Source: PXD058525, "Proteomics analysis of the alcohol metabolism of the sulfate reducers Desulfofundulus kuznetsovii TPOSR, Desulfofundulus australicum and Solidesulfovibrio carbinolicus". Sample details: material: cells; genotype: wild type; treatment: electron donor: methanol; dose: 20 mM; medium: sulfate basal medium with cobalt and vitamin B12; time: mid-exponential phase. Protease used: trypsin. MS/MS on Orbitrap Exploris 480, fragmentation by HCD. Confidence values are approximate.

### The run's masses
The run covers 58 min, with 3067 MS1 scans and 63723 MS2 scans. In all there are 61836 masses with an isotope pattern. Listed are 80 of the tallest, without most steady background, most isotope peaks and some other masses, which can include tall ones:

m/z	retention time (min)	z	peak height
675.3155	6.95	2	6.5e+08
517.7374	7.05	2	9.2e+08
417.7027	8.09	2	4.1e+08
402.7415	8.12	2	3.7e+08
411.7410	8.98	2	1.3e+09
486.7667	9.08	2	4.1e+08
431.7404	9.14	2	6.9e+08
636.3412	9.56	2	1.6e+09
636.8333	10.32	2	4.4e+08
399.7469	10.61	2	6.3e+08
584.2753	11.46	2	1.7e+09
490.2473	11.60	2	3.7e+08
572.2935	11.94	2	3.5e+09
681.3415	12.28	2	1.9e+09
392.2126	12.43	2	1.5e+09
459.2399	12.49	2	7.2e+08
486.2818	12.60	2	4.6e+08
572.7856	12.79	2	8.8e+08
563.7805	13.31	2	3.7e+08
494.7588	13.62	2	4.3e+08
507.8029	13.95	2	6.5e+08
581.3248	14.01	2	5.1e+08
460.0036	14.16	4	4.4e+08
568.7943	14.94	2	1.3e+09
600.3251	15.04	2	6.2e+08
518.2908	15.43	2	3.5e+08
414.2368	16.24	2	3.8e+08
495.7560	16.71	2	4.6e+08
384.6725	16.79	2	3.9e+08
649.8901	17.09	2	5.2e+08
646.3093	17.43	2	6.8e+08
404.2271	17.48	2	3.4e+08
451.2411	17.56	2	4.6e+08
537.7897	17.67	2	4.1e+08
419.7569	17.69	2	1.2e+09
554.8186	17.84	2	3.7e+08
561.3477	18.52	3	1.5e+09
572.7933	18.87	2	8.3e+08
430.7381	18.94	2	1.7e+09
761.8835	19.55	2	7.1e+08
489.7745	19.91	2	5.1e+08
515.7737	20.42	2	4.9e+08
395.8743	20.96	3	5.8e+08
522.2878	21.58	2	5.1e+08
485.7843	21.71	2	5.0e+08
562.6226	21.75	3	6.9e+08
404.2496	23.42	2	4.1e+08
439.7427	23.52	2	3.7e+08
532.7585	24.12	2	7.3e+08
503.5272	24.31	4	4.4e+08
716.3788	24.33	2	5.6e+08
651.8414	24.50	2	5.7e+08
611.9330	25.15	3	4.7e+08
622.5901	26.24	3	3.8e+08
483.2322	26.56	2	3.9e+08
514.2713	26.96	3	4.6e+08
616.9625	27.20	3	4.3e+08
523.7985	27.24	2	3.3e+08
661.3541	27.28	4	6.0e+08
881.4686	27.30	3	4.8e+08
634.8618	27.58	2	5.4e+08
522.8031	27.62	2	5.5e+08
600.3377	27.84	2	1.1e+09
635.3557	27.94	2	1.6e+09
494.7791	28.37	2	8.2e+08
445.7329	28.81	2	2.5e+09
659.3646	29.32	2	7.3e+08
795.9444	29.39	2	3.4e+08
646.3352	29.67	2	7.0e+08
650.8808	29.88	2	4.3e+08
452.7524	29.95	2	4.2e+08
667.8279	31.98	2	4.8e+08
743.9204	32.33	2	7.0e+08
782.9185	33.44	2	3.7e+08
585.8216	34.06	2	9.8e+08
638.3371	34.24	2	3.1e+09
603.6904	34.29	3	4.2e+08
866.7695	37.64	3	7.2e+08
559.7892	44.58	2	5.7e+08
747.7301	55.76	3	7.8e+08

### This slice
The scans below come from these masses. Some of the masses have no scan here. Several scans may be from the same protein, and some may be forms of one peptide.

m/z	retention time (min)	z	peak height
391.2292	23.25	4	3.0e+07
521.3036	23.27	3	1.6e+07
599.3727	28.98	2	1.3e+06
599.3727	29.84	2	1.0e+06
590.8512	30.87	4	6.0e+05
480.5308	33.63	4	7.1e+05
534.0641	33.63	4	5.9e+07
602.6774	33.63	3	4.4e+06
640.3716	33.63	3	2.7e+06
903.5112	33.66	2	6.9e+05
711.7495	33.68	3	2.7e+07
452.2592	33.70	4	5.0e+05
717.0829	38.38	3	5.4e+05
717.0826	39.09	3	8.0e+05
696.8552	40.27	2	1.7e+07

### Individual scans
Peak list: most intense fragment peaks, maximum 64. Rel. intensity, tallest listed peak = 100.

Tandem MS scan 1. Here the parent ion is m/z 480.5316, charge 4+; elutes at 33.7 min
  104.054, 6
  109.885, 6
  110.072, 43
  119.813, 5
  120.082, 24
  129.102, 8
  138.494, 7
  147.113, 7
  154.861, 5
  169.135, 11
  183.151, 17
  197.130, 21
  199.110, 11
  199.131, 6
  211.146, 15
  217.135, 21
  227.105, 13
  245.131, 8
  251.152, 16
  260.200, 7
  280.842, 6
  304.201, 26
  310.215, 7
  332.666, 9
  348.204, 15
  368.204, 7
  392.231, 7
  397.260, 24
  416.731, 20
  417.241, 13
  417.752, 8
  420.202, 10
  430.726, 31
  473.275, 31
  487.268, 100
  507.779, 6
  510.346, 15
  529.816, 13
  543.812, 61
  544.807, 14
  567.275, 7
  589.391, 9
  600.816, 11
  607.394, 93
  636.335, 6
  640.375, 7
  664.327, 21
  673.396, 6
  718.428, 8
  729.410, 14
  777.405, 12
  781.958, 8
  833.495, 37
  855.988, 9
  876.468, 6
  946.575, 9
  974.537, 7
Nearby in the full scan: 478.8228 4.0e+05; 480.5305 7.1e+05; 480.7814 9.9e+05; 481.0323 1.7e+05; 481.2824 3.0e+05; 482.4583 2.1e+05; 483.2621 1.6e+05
Top candidate: LPFGPQHPVLPEPLHLK
Probability: 99%
Protein: NADH-quinone oxidoreductase subunit D (C3Y92_19015, A0A4P6HQX4, Solidesulfovibrio carbinolicus)
Peak assignments:
immonium H: 110.072
immonium F: 120.082
y1-H2O: 129.102
y1: 147.113
internal-PV-CO: 169.135
a2: 183.151
internal-PV: 197.130
internal-PE-CO: 199.110
y3++: 199.131
b2: 211.146
internal-PF-CO: 217.135
internal-PE: 227.105
internal-PF: 245.131
internal-LH: 251.152
y2: 260.200
y5++: 304.201
internal-PVL: 310.215
internal-PLH: 348.204
y3: 397.260
y7++: 417.241
internal-GPQH: 420.202
b9++: 487.268
y4: 510.346
b10++: 543.812
y5: 607.394
y11++: 640.375
internal-PFGPQH: 664.327
y6-H2O: 718.428
b7: 777.405
y7: 833.495
y8: 946.575

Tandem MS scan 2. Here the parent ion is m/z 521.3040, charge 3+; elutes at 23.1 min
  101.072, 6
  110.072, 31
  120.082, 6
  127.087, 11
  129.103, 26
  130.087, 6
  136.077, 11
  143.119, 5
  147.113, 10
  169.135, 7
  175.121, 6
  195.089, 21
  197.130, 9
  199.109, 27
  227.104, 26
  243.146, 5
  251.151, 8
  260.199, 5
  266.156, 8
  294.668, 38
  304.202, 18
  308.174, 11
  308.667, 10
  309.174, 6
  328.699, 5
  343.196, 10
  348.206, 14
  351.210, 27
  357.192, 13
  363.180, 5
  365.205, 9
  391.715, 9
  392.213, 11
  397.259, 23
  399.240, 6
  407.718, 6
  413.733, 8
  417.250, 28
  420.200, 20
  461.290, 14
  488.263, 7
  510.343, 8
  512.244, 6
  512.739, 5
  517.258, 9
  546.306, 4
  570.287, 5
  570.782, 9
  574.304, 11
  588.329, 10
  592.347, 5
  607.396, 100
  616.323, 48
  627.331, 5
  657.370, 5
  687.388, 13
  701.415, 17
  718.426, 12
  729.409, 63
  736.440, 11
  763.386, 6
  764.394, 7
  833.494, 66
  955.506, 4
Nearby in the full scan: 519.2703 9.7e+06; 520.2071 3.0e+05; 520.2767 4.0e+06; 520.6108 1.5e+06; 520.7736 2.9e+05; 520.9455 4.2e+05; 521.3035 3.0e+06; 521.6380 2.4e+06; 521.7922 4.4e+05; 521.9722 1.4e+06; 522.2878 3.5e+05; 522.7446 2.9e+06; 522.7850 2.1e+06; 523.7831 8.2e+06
Compared with scan 1, the neutral mass is about 357.21 Da lighter. Shared peaks include scan 1's y1, y2, y3, y4, y5, y5++, y7 and y7++. Shifted by that mass, divided by the ion's charge: scan 1's b7 to 420.200 (b4 here), b9++ to 308.667 (b6++ here), b10++ to 365.205 (b7++ here).
Top candidate: GPQHPVLPEPLHLK
Probability: 99%
Protein: NADH-quinone oxidoreductase subunit D (C3Y92_19015, A0A4P6HQX4, Solidesulfovibrio carbinolicus)
Peak assignments:
immonium Q: 101.072
immonium H: 110.072
a2: 127.087
y1-H2O: 129.103
y1-NH3: 130.087
y1: 147.113
internal-PV-CO: 169.135
internal-PV: 197.130
internal-PE-CO: 199.109
internal-PE: 227.104
internal-LH: 251.151
y2: 260.199
y5++: 304.202
b6++: 308.667
internal-PLH: 348.206
internal-PQH: 363.180
b7++: 365.205
y3: 397.259
b8++: 413.733
y7++: 417.250
b4: 420.200
internal-PLHL: 461.290
y4: 510.343
b5: 517.258
internal-PEPLH: 574.304
a6: 588.329
y5: 607.396
b6: 616.323
internal-PEPLHL: 687.388
a7: 701.415
y6-H2O: 718.426
b7: 729.409
y6: 736.440
y7: 833.494
b9: 955.506

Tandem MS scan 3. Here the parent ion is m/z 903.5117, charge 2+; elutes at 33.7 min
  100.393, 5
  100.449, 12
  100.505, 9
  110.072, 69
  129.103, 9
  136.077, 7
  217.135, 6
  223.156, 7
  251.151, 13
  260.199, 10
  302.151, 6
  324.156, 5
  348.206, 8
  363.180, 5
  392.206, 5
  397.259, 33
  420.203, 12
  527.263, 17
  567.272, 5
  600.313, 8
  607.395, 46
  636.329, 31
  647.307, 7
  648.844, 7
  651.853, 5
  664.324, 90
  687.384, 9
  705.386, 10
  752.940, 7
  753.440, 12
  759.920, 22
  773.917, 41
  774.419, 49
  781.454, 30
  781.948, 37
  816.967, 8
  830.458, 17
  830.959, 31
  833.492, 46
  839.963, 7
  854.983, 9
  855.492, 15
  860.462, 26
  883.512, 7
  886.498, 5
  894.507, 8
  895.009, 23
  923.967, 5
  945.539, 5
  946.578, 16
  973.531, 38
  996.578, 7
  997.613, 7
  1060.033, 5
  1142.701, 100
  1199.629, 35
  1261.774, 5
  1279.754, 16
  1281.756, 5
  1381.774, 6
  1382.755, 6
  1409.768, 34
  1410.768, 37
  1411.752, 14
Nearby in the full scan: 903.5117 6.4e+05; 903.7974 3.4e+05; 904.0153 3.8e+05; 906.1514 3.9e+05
Against scan 1, the neutral mass is about 113.09 Da lighter. Shared peaks include that scan's y2, y3, y5, y7 and y8. Shifted by that mass: scan 1's b7 to 664.324 (b6 here).
Top candidate: PFGPQHPVLPEPLHLK
Probability: 99%
Protein: NADH-quinone oxidoreductase subunit D (C3Y92_19015, A0A4P6HQX4, Solidesulfovibrio carbinolicus)
Peak assignments:
immonium H: 110.072
y1-H2O: 129.103
a2: 217.135
internal-LH-CO: 223.156
internal-LH: 251.151
y2: 260.199
b3: 302.151
internal-PEP: 324.156
internal-PLH: 348.206
internal-PQH: 363.180
y3: 397.259
internal-GPQH: 420.203
b5: 527.263
b11++: 600.313
y5: 607.395
a6: 636.329
b12++: 648.844
b6: 664.324
internal-PEPLHL: 687.384
b13++: 705.386
y13++: 752.940
b14++: 773.917
b14++ 13C: 774.419
y14++: 781.454
y14++ 13C: 781.948
b15++: 830.458
b15++ 13C: 830.959
y7: 833.492
y15++: 854.983
y15++ 13C: 855.492
p-H2O++: 894.507
a9: 945.539
y8: 946.578
b9: 973.531
y10: 1142.701
b11: 1199.629
y11: 1279.754
a13: 1381.774
b13: 1409.768
b13 13C: 1410.768

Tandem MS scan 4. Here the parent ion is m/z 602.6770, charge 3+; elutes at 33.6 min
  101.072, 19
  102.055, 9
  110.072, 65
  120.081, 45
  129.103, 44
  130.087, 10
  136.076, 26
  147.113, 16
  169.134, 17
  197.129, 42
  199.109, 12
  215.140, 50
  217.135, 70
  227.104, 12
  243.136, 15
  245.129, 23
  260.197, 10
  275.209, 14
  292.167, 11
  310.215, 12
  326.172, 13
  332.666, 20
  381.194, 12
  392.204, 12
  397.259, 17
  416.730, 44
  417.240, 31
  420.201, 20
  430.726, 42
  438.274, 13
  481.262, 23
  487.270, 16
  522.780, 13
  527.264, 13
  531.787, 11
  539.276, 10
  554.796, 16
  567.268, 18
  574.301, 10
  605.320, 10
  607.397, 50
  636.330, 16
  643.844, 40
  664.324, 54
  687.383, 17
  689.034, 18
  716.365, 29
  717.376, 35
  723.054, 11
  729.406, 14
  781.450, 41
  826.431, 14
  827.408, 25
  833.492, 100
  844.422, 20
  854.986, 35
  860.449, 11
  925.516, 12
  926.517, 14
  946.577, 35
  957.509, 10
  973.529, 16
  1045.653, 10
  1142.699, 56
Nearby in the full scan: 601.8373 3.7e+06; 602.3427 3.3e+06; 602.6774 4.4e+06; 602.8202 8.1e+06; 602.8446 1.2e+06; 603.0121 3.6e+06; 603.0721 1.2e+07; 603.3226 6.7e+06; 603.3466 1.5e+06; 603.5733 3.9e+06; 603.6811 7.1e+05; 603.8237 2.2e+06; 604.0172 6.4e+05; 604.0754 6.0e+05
The same neutral mass as scan 3, in a different charge state and at about the same time. Recurring here: scan 3's y2, y3, y5, y7, y8, y10, y14++ and y15++.
Top candidate: PFGPQHPVLPEPLHLK
Probability: 99%
Protein: NADH-quinone oxidoreductase subunit D (C3Y92_19015, A0A4P6HQX4, Solidesulfovibrio carbinolicus)
Peak assignments:
immonium Q: 101.072
immonium E: 102.055
immonium H: 110.072
immonium F: 120.081
y1-H2O: 129.103
y1-NH3: 130.087
y1: 147.113
internal-PV-CO: 169.134
internal-PV: 197.129
internal-PE-CO: 199.109
a2: 217.135
internal-PE: 227.104
b2: 245.129
y2: 260.197
internal-PVL: 310.215
b6++: 332.666
b7++: 381.194
y3: 397.259
internal-GPQH: 420.201
b8++: 430.726
b9++: 487.270
b5: 527.264
internal-PEPLH: 574.301
y5: 607.397
a6: 636.330
b6: 664.324
internal-PEPLHL: 687.383
y14++: 781.450
y7: 833.492
y15++: 854.986
b8: 860.449
y8: 946.577
b9: 973.529
y9: 1045.653
y10: 1142.699

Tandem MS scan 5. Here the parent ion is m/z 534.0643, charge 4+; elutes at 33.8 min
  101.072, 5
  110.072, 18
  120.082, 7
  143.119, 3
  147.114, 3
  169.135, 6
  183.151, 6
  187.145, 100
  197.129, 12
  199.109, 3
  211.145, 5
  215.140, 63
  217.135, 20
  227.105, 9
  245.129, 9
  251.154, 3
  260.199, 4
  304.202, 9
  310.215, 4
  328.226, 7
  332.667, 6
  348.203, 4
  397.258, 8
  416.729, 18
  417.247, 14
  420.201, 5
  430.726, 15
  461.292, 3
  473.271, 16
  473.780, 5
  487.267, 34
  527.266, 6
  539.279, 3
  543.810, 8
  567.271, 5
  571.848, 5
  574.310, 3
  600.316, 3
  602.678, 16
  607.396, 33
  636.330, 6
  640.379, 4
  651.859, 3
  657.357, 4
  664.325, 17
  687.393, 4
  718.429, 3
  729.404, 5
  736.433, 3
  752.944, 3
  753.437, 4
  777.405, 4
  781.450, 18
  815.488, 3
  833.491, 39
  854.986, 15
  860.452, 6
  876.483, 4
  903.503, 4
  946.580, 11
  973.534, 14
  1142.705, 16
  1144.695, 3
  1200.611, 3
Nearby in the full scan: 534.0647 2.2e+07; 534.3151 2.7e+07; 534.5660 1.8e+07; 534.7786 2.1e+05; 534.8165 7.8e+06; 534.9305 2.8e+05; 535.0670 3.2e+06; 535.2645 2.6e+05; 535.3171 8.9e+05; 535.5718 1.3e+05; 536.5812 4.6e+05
Compared with scan 1, the neutral mass is about 214.13 Da heavier. The two peak together, so the shorter may have broken off the longer in the ion source. Shared peaks include scan 1's y2, y3, y5, y5++, y7, y7++, y8 and y11++.
Top candidate: TILPFGPQHPVLPEPLHLK
Probability: 99%
Protein: NADH-quinone oxidoreductase subunit D (C3Y92_19015, A0A4P6HQX4, Solidesulfovibrio carbinolicus)
Peak assignments:
immonium Q: 101.072
immonium H: 110.072
immonium F: 120.082
y1: 147.114
internal-LP-CO: 183.151
a2: 187.145
b2-H2O: 197.129
internal-PE-CO: 199.109
internal-LP: 211.145
b2: 215.140
internal-PF-CO: 217.135
internal-PE: 227.105
internal-PF: 245.129
internal-LH: 251.154
y2: 260.199
y5++: 304.202
b3-H2O: 310.215
b3: 328.226
internal-PLH: 348.203
y3: 397.258
y7++: 417.247
internal-GPQH: 420.201
internal-PLHL: 461.292
b9-H2O++: 487.267
internal-PFGPQ: 527.266
y10++: 571.848
y16+++: 602.678
y5: 607.396
y11++: 640.379
internal-PFGPQH: 664.325
y6-H2O: 718.429
y6: 736.433
y13++: 752.944
y14++: 781.450
y7-H2O: 815.488
y7: 833.491
y15++: 854.986
y16++: 903.503
y8: 946.580
b9-H2O: 973.534
y10: 1142.705

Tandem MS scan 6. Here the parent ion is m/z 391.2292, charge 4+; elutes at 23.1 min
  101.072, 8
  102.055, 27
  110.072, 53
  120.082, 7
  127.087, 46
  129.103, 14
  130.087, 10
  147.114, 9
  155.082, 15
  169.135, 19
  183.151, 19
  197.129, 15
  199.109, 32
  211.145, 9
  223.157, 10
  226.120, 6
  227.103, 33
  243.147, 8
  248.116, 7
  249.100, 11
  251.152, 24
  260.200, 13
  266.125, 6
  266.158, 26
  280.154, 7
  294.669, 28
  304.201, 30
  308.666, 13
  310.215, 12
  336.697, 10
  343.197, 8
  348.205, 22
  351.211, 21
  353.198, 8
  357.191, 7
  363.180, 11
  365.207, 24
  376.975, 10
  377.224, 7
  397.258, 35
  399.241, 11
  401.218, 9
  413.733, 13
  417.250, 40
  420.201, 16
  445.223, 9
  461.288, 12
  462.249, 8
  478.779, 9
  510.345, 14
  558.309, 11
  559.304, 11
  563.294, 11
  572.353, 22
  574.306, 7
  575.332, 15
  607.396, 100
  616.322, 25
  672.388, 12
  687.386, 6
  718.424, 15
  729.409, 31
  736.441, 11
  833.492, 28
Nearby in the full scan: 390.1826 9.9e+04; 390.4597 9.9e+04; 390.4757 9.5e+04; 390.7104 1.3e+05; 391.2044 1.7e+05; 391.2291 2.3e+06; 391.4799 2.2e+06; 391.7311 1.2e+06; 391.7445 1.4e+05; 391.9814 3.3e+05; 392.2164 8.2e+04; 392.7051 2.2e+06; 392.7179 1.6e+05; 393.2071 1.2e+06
The same neutral mass as scan 2, in a different charge state and at about the same time. Shared peaks include that scan's y2, y3, y4, y5, y5++, y6, y7 and y7++.
Top candidate: GPQHPVLPEPLHLK
Probability: 99%
Protein: NADH-quinone oxidoreductase subunit D (C3Y92_19015, A0A4P6HQX4, Solidesulfovibrio carbinolicus)
Peak assignments:
immonium Q: 101.072
immonium E: 102.055
immonium H: 110.072
a2: 127.087
y1-H2O: 129.103
y1-NH3: 130.087
y1: 147.114
b2: 155.082
internal-PV-CO: 169.135
internal-LP-CO: 183.151
internal-PV: 197.129
internal-PE-CO: 199.109
internal-LP: 211.145
internal-LH-CO: 223.157
internal-PQ: 226.120
internal-PE: 227.103
internal-LH: 251.152
y2: 260.200
internal-QH: 266.125
y5++: 304.201
b6++: 308.666
internal-PVL: 310.215
internal-PLH: 348.205
internal-PQH: 363.180
b7++: 365.207
y13++++: 376.975
y13++++ 13C: 377.224
y3: 397.258
b8++: 413.733
y7++: 417.250
b4: 420.201
internal-PLHL: 461.288
internal-QHPV: 462.249
y4: 510.345
internal-PQHPV: 559.304
y5: 607.396
b6: 616.322
internal-PQHPVL: 672.388
internal-PEPLHL: 687.386
y6-H2O: 718.424
b7: 729.409
y6: 736.441
y7: 833.492

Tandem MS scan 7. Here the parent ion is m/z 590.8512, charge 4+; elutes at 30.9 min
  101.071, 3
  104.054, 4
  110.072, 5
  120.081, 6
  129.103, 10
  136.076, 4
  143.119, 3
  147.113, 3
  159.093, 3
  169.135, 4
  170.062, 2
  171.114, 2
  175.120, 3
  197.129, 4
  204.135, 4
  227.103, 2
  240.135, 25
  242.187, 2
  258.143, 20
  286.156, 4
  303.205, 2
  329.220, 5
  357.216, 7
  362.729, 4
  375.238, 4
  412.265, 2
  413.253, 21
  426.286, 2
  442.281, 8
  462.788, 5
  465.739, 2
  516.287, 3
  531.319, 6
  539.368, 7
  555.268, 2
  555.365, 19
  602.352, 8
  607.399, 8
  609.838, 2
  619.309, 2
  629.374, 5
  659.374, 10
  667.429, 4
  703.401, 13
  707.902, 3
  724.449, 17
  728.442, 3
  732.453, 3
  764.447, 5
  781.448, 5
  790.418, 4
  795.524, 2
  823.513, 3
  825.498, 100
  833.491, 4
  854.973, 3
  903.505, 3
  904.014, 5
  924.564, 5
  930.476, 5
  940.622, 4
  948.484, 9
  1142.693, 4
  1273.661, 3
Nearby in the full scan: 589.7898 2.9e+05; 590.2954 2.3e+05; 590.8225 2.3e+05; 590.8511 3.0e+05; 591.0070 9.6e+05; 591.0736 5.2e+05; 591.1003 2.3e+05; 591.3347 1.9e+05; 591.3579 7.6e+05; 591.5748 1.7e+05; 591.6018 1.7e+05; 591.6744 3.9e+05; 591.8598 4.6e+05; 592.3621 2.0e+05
Compared with scan 5, the neutral mass is about 227.15 Da heavier. Shared peaks include scan 5's y1, y5, y7, y10, y14++, y15++ and y16++. Shifted by that mass: that scan's b2 to 442.281 (b4 here), b3 to 555.365 (b5 here).
Top candidate: ARTILPFGPQHPVLPEPLHLK
Probability: 90%
Protein: NADH-quinone oxidoreductase subunit D (C3Y92_19015, A0A4P6HQX4, Solidesulfovibrio carbinolicus)
Peak assignments:
immonium Q: 101.071
immonium H: 110.072
immonium F: 120.081
y1-H2O: 129.103
y1: 147.113
y2-H2O: 242.187
b4: 442.281
b5: 555.365
y5: 607.399
b11++: 609.838
b13++: 707.902
b14++: 764.447
y14++: 781.448
y7: 833.491
y15++: 854.973
y16++: 903.505
y16++ 13C: 904.014
y10: 1142.693
Probably co-isolated: RVLGLQGVGTMGDALVGK, 3+, precursor 591.01. Ions: y2 204.135, y3 303.205, b4 426.286, b5 539.368, y6 602.352, y7 659.374, b6 667.429, b7 724.449, y8 790.418, b8 823.513, y10 948.484

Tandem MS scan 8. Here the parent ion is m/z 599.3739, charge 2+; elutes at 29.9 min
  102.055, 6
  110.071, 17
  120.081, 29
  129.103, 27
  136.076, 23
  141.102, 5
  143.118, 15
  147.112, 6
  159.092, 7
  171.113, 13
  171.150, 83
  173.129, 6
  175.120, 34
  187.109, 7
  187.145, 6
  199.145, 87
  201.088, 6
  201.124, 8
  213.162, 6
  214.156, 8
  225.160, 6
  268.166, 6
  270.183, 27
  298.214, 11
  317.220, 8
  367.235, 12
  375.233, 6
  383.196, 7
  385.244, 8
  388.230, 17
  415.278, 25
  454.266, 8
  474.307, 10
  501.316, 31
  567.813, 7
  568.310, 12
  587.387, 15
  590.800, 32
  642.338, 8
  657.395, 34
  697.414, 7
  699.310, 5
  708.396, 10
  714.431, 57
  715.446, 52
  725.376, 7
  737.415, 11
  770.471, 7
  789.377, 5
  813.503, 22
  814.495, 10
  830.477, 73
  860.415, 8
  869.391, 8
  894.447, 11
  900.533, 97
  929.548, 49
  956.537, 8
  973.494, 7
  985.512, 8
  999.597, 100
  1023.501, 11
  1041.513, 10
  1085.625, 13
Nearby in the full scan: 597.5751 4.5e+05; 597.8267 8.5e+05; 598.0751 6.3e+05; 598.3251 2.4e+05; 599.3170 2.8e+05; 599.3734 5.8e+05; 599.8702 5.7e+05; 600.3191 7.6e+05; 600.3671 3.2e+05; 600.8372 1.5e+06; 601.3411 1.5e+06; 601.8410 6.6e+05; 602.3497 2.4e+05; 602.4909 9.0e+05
Top candidate: VVVSVNVIGGVR
Probability: 99%
Protein: NADH-quinone oxidoreductase subunit D (C3Y92_19015, A0A4P6HQX4, Solidesulfovibrio carbinolicus)
Peak assignments:
a2: 171.150
y1: 175.120
internal-VS: 187.109
b2: 199.145
internal-VI: 213.162
b3: 298.214
b4-H2O: 367.235
b4: 385.244
y4: 388.230
y5: 501.316
b7: 697.414
y7: 714.431
y8: 813.503
y9: 900.533
y10: 999.597
Probably co-isolated: LGVVDGALVTVR, 2+, precursor 599.86. Ions: b2 171.113, b3 270.183, y3 375.233, y4 474.307, y5 587.387, y7 715.446, y8 830.477, y9 929.548

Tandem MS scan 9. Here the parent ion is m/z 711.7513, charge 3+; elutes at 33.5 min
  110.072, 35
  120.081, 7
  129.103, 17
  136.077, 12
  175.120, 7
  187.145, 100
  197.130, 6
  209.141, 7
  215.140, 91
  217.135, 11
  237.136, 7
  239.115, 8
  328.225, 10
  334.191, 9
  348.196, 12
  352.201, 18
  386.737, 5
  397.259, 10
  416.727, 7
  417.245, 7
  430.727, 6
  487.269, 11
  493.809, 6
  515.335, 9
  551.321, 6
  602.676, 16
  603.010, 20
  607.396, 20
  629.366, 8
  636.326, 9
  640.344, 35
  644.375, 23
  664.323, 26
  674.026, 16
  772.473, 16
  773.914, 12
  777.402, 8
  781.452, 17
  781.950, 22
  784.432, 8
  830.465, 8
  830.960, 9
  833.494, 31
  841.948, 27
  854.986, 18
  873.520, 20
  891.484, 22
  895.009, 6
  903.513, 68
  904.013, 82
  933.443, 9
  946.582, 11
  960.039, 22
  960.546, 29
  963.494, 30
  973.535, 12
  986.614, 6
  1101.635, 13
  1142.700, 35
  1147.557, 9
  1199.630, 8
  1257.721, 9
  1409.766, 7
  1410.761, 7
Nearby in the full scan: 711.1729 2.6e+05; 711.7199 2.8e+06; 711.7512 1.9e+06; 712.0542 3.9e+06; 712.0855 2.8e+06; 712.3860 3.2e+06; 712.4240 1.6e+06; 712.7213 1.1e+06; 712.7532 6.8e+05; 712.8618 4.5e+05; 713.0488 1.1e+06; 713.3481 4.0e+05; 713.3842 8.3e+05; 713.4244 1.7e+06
Same neutral mass as scan 5, at another charge and at about the same time. Shared peaks include that scan's y5, y7, y8, y10, y14++, y15++, y16++ and y16+++.
Top candidate: TILPFGPQHPVLPEPLHLK
Probability: 99%
Protein: NADH-quinone oxidoreductase subunit D (C3Y92_19015, A0A4P6HQX4, Solidesulfovibrio carbinolicus)
Peak assignments:
immonium H: 110.072
immonium F: 120.081
y1-H2O: 129.103
a2: 187.145
b2-H2O: 197.130
b2: 215.140
b3: 328.225
internal-HPV: 334.191
y3: 397.259
b9-H2O++: 487.269
y16+++: 602.676
y16+++ 13C: 603.010
y5: 607.396
b6: 629.366
internal-PFGPQH: 664.323
y14++: 781.452
y14++ 13C: 781.950
y7: 833.494
y15++: 854.986
y16++: 903.513
y16++ 13C: 904.013
y8: 946.582
b9-H2O: 973.535
y10: 1142.700
Probably co-isolated: ITHVDFYGVDLTKEIQVR, 3+, precursor 711.72. Ions: y1 175.120, b3 352.201, y4 515.335, y5 644.375, y6 772.473, y7 873.520, y9 1101.635, b10 1147.557, y11 1257.721

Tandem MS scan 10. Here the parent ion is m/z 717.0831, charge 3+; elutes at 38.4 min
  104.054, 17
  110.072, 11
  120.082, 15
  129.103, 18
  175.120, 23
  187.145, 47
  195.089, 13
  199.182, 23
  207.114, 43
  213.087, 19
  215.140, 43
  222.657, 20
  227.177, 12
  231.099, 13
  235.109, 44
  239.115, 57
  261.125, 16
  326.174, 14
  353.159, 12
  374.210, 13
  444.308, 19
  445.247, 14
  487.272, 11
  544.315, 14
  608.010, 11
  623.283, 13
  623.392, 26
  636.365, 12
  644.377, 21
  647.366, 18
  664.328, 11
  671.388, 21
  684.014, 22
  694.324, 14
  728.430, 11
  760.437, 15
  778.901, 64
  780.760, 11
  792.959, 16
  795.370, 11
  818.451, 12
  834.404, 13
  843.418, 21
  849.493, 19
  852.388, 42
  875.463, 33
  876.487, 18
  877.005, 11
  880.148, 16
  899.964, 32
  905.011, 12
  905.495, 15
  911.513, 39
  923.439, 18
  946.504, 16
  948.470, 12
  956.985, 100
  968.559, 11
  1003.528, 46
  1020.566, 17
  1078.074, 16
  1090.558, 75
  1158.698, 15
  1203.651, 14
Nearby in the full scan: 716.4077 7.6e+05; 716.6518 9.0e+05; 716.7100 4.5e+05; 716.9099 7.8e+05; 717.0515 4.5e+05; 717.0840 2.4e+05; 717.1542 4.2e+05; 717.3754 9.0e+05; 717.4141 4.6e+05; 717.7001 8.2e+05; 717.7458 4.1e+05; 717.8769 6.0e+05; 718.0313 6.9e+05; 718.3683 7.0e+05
Top candidate: TILPFGPQHPVLPEPLH[Oxidation]LK
Probability: 25%
Other candidates: TILPFGPQHPVLPEP[Oxidation]LHLK (10%)
Localization is not certain.
Protein: NADH-quinone oxidoreductase subunit D (C3Y92_19015, A0A4P6HQX4, Solidesulfovibrio carbinolicus), if the peptide is right
Peak assignments for the leading candidate:
immonium H: 110.072
immonium F: 120.082
y1-H2O: 129.103
a2: 187.145
b2: 215.140
b9-H2O++: 487.272
y16+++: 608.010
y5: 623.392
y7: 849.493
y16++: 911.513
y10: 1158.698

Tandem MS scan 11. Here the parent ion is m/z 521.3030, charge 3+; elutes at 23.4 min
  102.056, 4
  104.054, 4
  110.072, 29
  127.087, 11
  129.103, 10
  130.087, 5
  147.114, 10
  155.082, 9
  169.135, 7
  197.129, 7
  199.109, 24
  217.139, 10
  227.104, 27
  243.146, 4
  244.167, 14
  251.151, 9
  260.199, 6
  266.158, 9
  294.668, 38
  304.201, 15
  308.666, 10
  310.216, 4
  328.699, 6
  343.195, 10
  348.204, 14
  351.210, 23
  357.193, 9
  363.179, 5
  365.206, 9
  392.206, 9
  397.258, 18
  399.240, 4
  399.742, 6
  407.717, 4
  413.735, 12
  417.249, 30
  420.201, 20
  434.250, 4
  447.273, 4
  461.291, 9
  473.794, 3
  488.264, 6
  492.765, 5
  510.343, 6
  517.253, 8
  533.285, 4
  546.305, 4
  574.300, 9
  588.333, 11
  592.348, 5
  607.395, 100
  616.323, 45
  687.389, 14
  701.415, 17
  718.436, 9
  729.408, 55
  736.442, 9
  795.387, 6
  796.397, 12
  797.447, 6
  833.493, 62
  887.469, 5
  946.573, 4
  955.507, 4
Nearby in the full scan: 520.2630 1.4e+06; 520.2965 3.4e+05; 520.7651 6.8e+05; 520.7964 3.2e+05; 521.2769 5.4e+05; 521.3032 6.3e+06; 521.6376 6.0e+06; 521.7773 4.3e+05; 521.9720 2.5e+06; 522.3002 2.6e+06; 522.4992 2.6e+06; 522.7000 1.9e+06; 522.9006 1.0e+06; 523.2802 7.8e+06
Same neutral mass as scan 6, at another charge and at about the same time. Shared peaks include that scan's y2, y3, y4, y5, y5++, y6, y7 and y7++.
Top candidate: GPQHPVLPEPLHLK
Probability: 99%
Protein: NADH-quinone oxidoreductase subunit D (C3Y92_19015, A0A4P6HQX4, Solidesulfovibrio carbinolicus)
Peak assignments:
immonium E: 102.056
immonium H: 110.072
a2: 127.087
y1-H2O: 129.103
y1-NH3: 130.087
y1: 147.114
b2: 155.082
internal-PV-CO: 169.135
internal-PV: 197.129
internal-PE-CO: 199.109
internal-PE: 227.104
internal-LH: 251.151
y2: 260.199
y5++: 304.201
b6++: 308.666
internal-PVL: 310.216
internal-PLH: 348.204
internal-PQH: 363.179
b7++: 365.206
a4: 392.206
y3: 397.258
b8++: 413.735
y7++: 417.249
b4: 420.201
internal-HPVL: 447.273
internal-PLHL: 461.291
y8++: 473.794
y4: 510.343
b5: 517.253
internal-PEPLH: 574.300
a6: 588.333
y5: 607.395
b6: 616.323
internal-PEPLHL: 687.389
a7: 701.415
b7: 729.408
y6: 736.442
y7: 833.493
y8: 946.573
b9: 955.507

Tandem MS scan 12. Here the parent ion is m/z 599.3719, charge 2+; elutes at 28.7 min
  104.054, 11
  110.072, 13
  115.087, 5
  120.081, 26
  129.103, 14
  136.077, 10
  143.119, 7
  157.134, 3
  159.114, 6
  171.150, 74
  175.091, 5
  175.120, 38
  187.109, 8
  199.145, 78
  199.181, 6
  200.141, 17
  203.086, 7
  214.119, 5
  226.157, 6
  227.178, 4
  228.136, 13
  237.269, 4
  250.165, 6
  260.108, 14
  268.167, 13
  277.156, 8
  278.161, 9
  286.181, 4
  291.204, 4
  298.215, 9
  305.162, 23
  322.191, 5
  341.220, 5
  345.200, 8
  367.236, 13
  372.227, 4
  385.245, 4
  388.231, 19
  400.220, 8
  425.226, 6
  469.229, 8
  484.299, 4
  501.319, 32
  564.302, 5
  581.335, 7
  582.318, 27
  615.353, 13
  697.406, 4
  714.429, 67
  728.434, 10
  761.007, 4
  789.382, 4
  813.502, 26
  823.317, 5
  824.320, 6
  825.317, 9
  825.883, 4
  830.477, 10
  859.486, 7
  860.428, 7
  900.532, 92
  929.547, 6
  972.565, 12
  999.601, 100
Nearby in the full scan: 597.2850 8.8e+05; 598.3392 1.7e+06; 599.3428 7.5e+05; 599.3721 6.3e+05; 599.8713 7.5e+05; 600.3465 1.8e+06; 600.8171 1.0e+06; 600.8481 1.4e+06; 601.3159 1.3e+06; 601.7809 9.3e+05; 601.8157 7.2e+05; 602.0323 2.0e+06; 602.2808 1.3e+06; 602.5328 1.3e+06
The same precursor as scan 8. The peaks in common include that scan's b4, y1, y4, y5, y7, y8, y9 and y10.
Top candidate: VVVSVNVIGGVR
Probability: 99%
Protein: NADH-quinone oxidoreductase subunit D (C3Y92_19015, A0A4P6HQX4, Solidesulfovibrio carbinolicus)
Peak assignments:
internal-VS-CO: 159.114
a2: 171.150
y1: 175.120
internal-VS: 187.109
b2: 199.145
internal-VN: 214.119
internal-IGG: 228.136
b3: 298.215
b4-H2O: 367.236
b4: 385.245
y4: 388.231
internal-VSVN: 400.220
y5: 501.319
b6-NH3: 581.335
y7-NH3: 697.406
y7: 714.429
y8: 813.502
y9: 900.532
y10: 999.601

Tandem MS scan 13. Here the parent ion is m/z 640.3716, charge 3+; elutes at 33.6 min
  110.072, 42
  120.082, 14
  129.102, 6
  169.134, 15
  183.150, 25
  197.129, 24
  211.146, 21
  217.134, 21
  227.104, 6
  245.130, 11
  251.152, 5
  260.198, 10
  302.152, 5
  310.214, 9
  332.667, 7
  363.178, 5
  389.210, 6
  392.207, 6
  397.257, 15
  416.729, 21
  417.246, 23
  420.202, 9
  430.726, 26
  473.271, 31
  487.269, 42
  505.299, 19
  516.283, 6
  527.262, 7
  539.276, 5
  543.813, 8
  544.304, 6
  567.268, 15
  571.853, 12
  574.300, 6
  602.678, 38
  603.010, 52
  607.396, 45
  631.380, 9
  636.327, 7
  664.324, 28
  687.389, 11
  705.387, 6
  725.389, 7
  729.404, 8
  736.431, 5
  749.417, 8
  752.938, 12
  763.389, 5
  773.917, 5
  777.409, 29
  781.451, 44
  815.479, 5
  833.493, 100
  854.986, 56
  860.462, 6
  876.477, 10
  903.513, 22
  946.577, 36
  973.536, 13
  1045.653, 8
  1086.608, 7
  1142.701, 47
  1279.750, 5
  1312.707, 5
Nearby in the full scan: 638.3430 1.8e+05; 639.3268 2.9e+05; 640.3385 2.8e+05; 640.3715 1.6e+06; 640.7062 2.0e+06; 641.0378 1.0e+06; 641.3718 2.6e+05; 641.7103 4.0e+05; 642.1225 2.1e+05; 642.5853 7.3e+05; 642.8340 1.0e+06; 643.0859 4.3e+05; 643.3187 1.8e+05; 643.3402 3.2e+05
Same neutral mass as scan 1, at another charge and at about the same time. Shared peaks include that scan's b9++, b10++, y2, y3, y5, y7, y7++ and y8.
Top candidate: LPFGPQHPVLPEPLHLK
Probability: 99%
Protein: NADH-quinone oxidoreductase subunit D (C3Y92_19015, A0A4P6HQX4, Solidesulfovibrio carbinolicus)
Peak assignments:
immonium H: 110.072
immonium F: 120.082
y1-H2O: 129.102
internal-PV-CO: 169.134
a2: 183.150
internal-PV: 197.129
b2: 211.146
internal-PF-CO: 217.134
internal-PE: 227.104
internal-PF: 245.130
internal-LH: 251.152
y2: 260.198
internal-PFG: 302.152
internal-PVL: 310.214
internal-PQH: 363.178
b7++: 389.210
y3: 397.257
y7++: 417.246
internal-GPQH: 420.202
b9++: 487.269
internal-PFGPQ: 527.262
b10++: 543.813
y10++: 571.853
internal-PEPLH: 574.300
y16+++: 602.678
y16+++ 13C: 603.010
y5: 607.396
y11-H2O++: 631.380
internal-PFGPQH: 664.324
internal-PEPLHL: 687.389
b13++: 705.387
a7: 749.417
y13++: 752.938
b7: 777.409
y14++: 781.451
y7-H2O: 815.479
y7: 833.493
y15++: 854.986
y16++: 903.513
y8: 946.577
b9: 973.536
y9: 1045.653
b10: 1086.608
y10: 1142.701
y11: 1279.750
b12: 1312.707

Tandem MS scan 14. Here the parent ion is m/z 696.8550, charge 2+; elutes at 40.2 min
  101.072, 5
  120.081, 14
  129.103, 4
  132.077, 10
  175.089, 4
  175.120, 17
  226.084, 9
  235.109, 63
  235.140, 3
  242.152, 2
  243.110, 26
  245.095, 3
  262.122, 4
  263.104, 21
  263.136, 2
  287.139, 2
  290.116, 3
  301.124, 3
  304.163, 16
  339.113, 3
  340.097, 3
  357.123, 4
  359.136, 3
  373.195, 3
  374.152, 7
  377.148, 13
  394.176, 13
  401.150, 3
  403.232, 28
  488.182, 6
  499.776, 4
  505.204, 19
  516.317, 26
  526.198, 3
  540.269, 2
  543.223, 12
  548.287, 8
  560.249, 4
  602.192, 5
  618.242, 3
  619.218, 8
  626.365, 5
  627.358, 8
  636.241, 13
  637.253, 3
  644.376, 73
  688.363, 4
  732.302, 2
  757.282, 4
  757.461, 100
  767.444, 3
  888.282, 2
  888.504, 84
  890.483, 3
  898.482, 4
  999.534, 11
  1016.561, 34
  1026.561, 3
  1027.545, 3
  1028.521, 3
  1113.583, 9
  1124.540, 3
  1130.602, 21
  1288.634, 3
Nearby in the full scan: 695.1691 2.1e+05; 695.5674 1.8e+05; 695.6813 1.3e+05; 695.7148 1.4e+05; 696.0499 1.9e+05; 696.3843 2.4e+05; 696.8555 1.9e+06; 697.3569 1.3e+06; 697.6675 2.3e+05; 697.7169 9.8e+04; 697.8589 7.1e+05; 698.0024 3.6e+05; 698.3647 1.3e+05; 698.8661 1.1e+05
Top candidate: DFNQMIQIVER
Probability: 99%
Protein: NADH-quinone oxidoreductase subunit D (C3Y92_19015, A0A4P6HQX4, Solidesulfovibrio carbinolicus)
Peak assignments:
immonium Q: 101.072
immonium F: 120.081
y1: 175.120
a2: 235.109
internal-IQ: 242.152
internal-NQ: 243.110
b2-H2O: 245.095
internal-FN: 262.122
b2: 263.104
y2-NH3: 287.139
y2: 304.163
b3-H2O: 359.136
internal-QMI: 373.195
internal-NQM: 374.152
b3: 377.148
y3: 403.232
b4-NH3: 488.182
y8-H2O++: 499.776
b4: 505.204
y4: 516.317
b5-H2O: 618.242
b5-NH3: 619.218
y5-H2O: 626.365
y5: 644.376
b6-NH3: 732.302
y6: 757.461
y7: 888.504
y8-NH3: 999.534
y8: 1016.561
y9-NH3: 1113.583
y9: 1130.602

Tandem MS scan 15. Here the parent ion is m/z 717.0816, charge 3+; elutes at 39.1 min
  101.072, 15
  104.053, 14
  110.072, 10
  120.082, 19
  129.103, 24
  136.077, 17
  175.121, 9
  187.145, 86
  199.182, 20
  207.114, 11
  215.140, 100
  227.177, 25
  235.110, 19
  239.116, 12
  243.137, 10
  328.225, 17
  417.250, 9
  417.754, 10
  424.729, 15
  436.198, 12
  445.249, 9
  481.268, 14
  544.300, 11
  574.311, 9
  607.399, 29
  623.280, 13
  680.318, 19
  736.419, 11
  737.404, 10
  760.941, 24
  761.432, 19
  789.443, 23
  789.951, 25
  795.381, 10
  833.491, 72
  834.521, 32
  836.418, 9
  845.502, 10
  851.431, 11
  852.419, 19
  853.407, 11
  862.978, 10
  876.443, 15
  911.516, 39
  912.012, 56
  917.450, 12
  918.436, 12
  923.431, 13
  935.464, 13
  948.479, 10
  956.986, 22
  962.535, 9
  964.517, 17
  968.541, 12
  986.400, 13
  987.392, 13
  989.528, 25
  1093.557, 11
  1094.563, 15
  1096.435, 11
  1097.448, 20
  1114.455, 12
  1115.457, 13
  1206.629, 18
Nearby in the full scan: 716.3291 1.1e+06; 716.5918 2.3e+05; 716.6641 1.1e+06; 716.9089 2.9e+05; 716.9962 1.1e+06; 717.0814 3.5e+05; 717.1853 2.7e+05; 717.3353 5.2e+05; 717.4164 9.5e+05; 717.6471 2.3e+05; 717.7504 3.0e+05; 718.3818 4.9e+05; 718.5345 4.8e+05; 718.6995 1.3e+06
Top candidate: TILPFGPQH[Oxidation]PVLPEPLHLK
Probability: 25%
Other candidates: TILPFGP[Oxidation]QHPVLPEPLHLK (10%); TILPFGPQHP[Oxidation]VLPEPLHLK (5%)
Localization is not certain.
Protein: NADH-quinone oxidoreductase subunit D (C3Y92_19015, A0A4P6HQX4, Solidesulfovibrio carbinolicus), if the peptide is right
Peak assignments for the leading candidate:
immonium Q: 101.072
immonium H: 110.072
immonium F: 120.082
y1-H2O: 129.103
a2: 187.145
b2: 215.140
b3: 328.225
y7++: 417.250
y7++ 13C: 417.754
internal-GPQH[Oxidation]: 436.198
y5: 607.399
internal-PFGPQH[Oxidation]: 680.318
y13++: 760.941
y14++: 789.443
y14++ 13C: 789.951
y7: 833.491
y15++: 862.978
y16++: 911.516
y16++ 13C: 912.012
b9-H2O: 989.528

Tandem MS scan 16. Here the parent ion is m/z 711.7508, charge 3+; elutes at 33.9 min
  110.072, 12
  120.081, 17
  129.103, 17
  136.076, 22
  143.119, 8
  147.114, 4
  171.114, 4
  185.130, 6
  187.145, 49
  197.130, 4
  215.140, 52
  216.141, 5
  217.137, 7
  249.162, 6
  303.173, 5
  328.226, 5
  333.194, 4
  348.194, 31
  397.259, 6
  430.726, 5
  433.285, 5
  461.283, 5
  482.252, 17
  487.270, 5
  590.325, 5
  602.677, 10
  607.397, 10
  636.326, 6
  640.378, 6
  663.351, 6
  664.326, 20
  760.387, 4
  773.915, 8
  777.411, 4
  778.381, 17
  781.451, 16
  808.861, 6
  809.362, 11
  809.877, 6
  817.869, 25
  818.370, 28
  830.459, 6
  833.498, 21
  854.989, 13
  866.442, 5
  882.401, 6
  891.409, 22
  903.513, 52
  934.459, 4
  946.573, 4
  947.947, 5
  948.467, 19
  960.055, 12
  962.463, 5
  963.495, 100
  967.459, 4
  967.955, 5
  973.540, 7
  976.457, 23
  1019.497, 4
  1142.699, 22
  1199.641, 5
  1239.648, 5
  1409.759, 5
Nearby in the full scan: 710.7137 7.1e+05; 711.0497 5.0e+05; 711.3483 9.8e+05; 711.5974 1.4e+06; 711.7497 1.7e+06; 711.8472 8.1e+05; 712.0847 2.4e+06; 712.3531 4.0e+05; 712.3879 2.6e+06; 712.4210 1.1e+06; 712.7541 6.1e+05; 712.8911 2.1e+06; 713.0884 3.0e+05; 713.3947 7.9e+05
The same precursor as scan 9 and at about the same time. Shared peaks include scan 9's y5, y7, y8, y10, y14++, y15++, y16++ and y16+++.
Top candidate: TILPFGPQHPVLPEPLHLK
Probability: 99%
Protein: NADH-quinone oxidoreductase subunit D (C3Y92_19015, A0A4P6HQX4, Solidesulfovibrio carbinolicus)
Peak assignments:
immonium H: 110.072
immonium F: 120.081
y1-H2O: 129.103
y1: 147.114
a2: 187.145
b2-H2O: 197.130
b2: 215.140
b2 13C: 216.141
b3: 328.226
y3: 397.259
b9-H2O++: 487.270
y16+++: 602.677
y5: 607.397
y11++: 640.378
internal-PFGPQH: 664.326
y14++: 781.451
y7: 833.498
y15++: 854.989
y16++: 903.513
y8: 946.573
y17++: 960.055
b9-H2O: 973.540
y10: 1142.699
Probably co-isolated: IAYIPALENYTR, 2+, precursor 712.39. Ions: b2 185.130, b3 348.194, y7 866.442, y8 963.495, y10 1239.648

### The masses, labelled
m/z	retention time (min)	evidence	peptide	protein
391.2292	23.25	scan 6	GPQHPVLPEPLHLK	NADH-quinone oxidoreductase subunit D (A0A4P6HQX4)
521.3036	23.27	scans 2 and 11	GPQHPVLPEPLHLK	NADH-quinone oxidoreductase subunit D (A0A4P6HQX4)
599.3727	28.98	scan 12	VVVSVNVIGGVR	NADH-quinone oxidoreductase subunit D (A0A4P6HQX4)
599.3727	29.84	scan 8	VVVSVNVIGGVR	NADH-quinone oxidoreductase subunit D (A0A4P6HQX4)
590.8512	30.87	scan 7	ARTILPFGPQHPVLPEPLHLK	NADH-quinone oxidoreductase subunit D (A0A4P6HQX4)
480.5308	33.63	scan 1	LPFGPQHPVLPEPLHLK	NADH-quinone oxidoreductase subunit D (A0A4P6HQX4)
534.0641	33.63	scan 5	TILPFGPQHPVLPEPLHLK	NADH-quinone oxidoreductase subunit D (A0A4P6HQX4)
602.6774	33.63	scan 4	PFGPQHPVLPEPLHLK	NADH-quinone oxidoreductase subunit D (A0A4P6HQX4)
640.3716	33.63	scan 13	LPFGPQHPVLPEPLHLK	NADH-quinone oxidoreductase subunit D (A0A4P6HQX4)
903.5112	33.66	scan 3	PFGPQHPVLPEPLHLK	NADH-quinone oxidoreductase subunit D (A0A4P6HQX4)
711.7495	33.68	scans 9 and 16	TILPFGPQHPVLPEPLHLK	NADH-quinone oxidoreductase subunit D (A0A4P6HQX4)
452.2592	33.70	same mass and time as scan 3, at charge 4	PFGPQHPVLPEPLHLK	NADH-quinone oxidoreductase subunit D (A0A4P6HQX4)
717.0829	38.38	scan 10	TILPFGPQHPVLPEPLH[Oxidation]LK (only a guess)	NADH-quinone oxidoreductase subunit D (A0A4P6HQX4), if the peptide is right
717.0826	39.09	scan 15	TILPFGPQH[Oxidation]PVLPEPLHLK (only a guess)	NADH-quinone oxidoreductase subunit D (A0A4P6HQX4), if the peptide is right
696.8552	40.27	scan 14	DFNQMIQIVER	NADH-quinone oxidoreductase subunit D (A0A4P6HQX4)

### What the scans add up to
- Scans 1, 2, 3, 4, 5, 6, 7, 8, 9, 11, 12, 13, 14 and 16: 7 peptides of NADH-quinone oxidoreductase subunit D (C3Y92_19015, A0A4P6HQX4, Solidesulfovibrio carbinolicus). These scans cover residues 2-22, 52-62 and 146-157 of its 358 residues. Scans 10 and 15 may belong here too.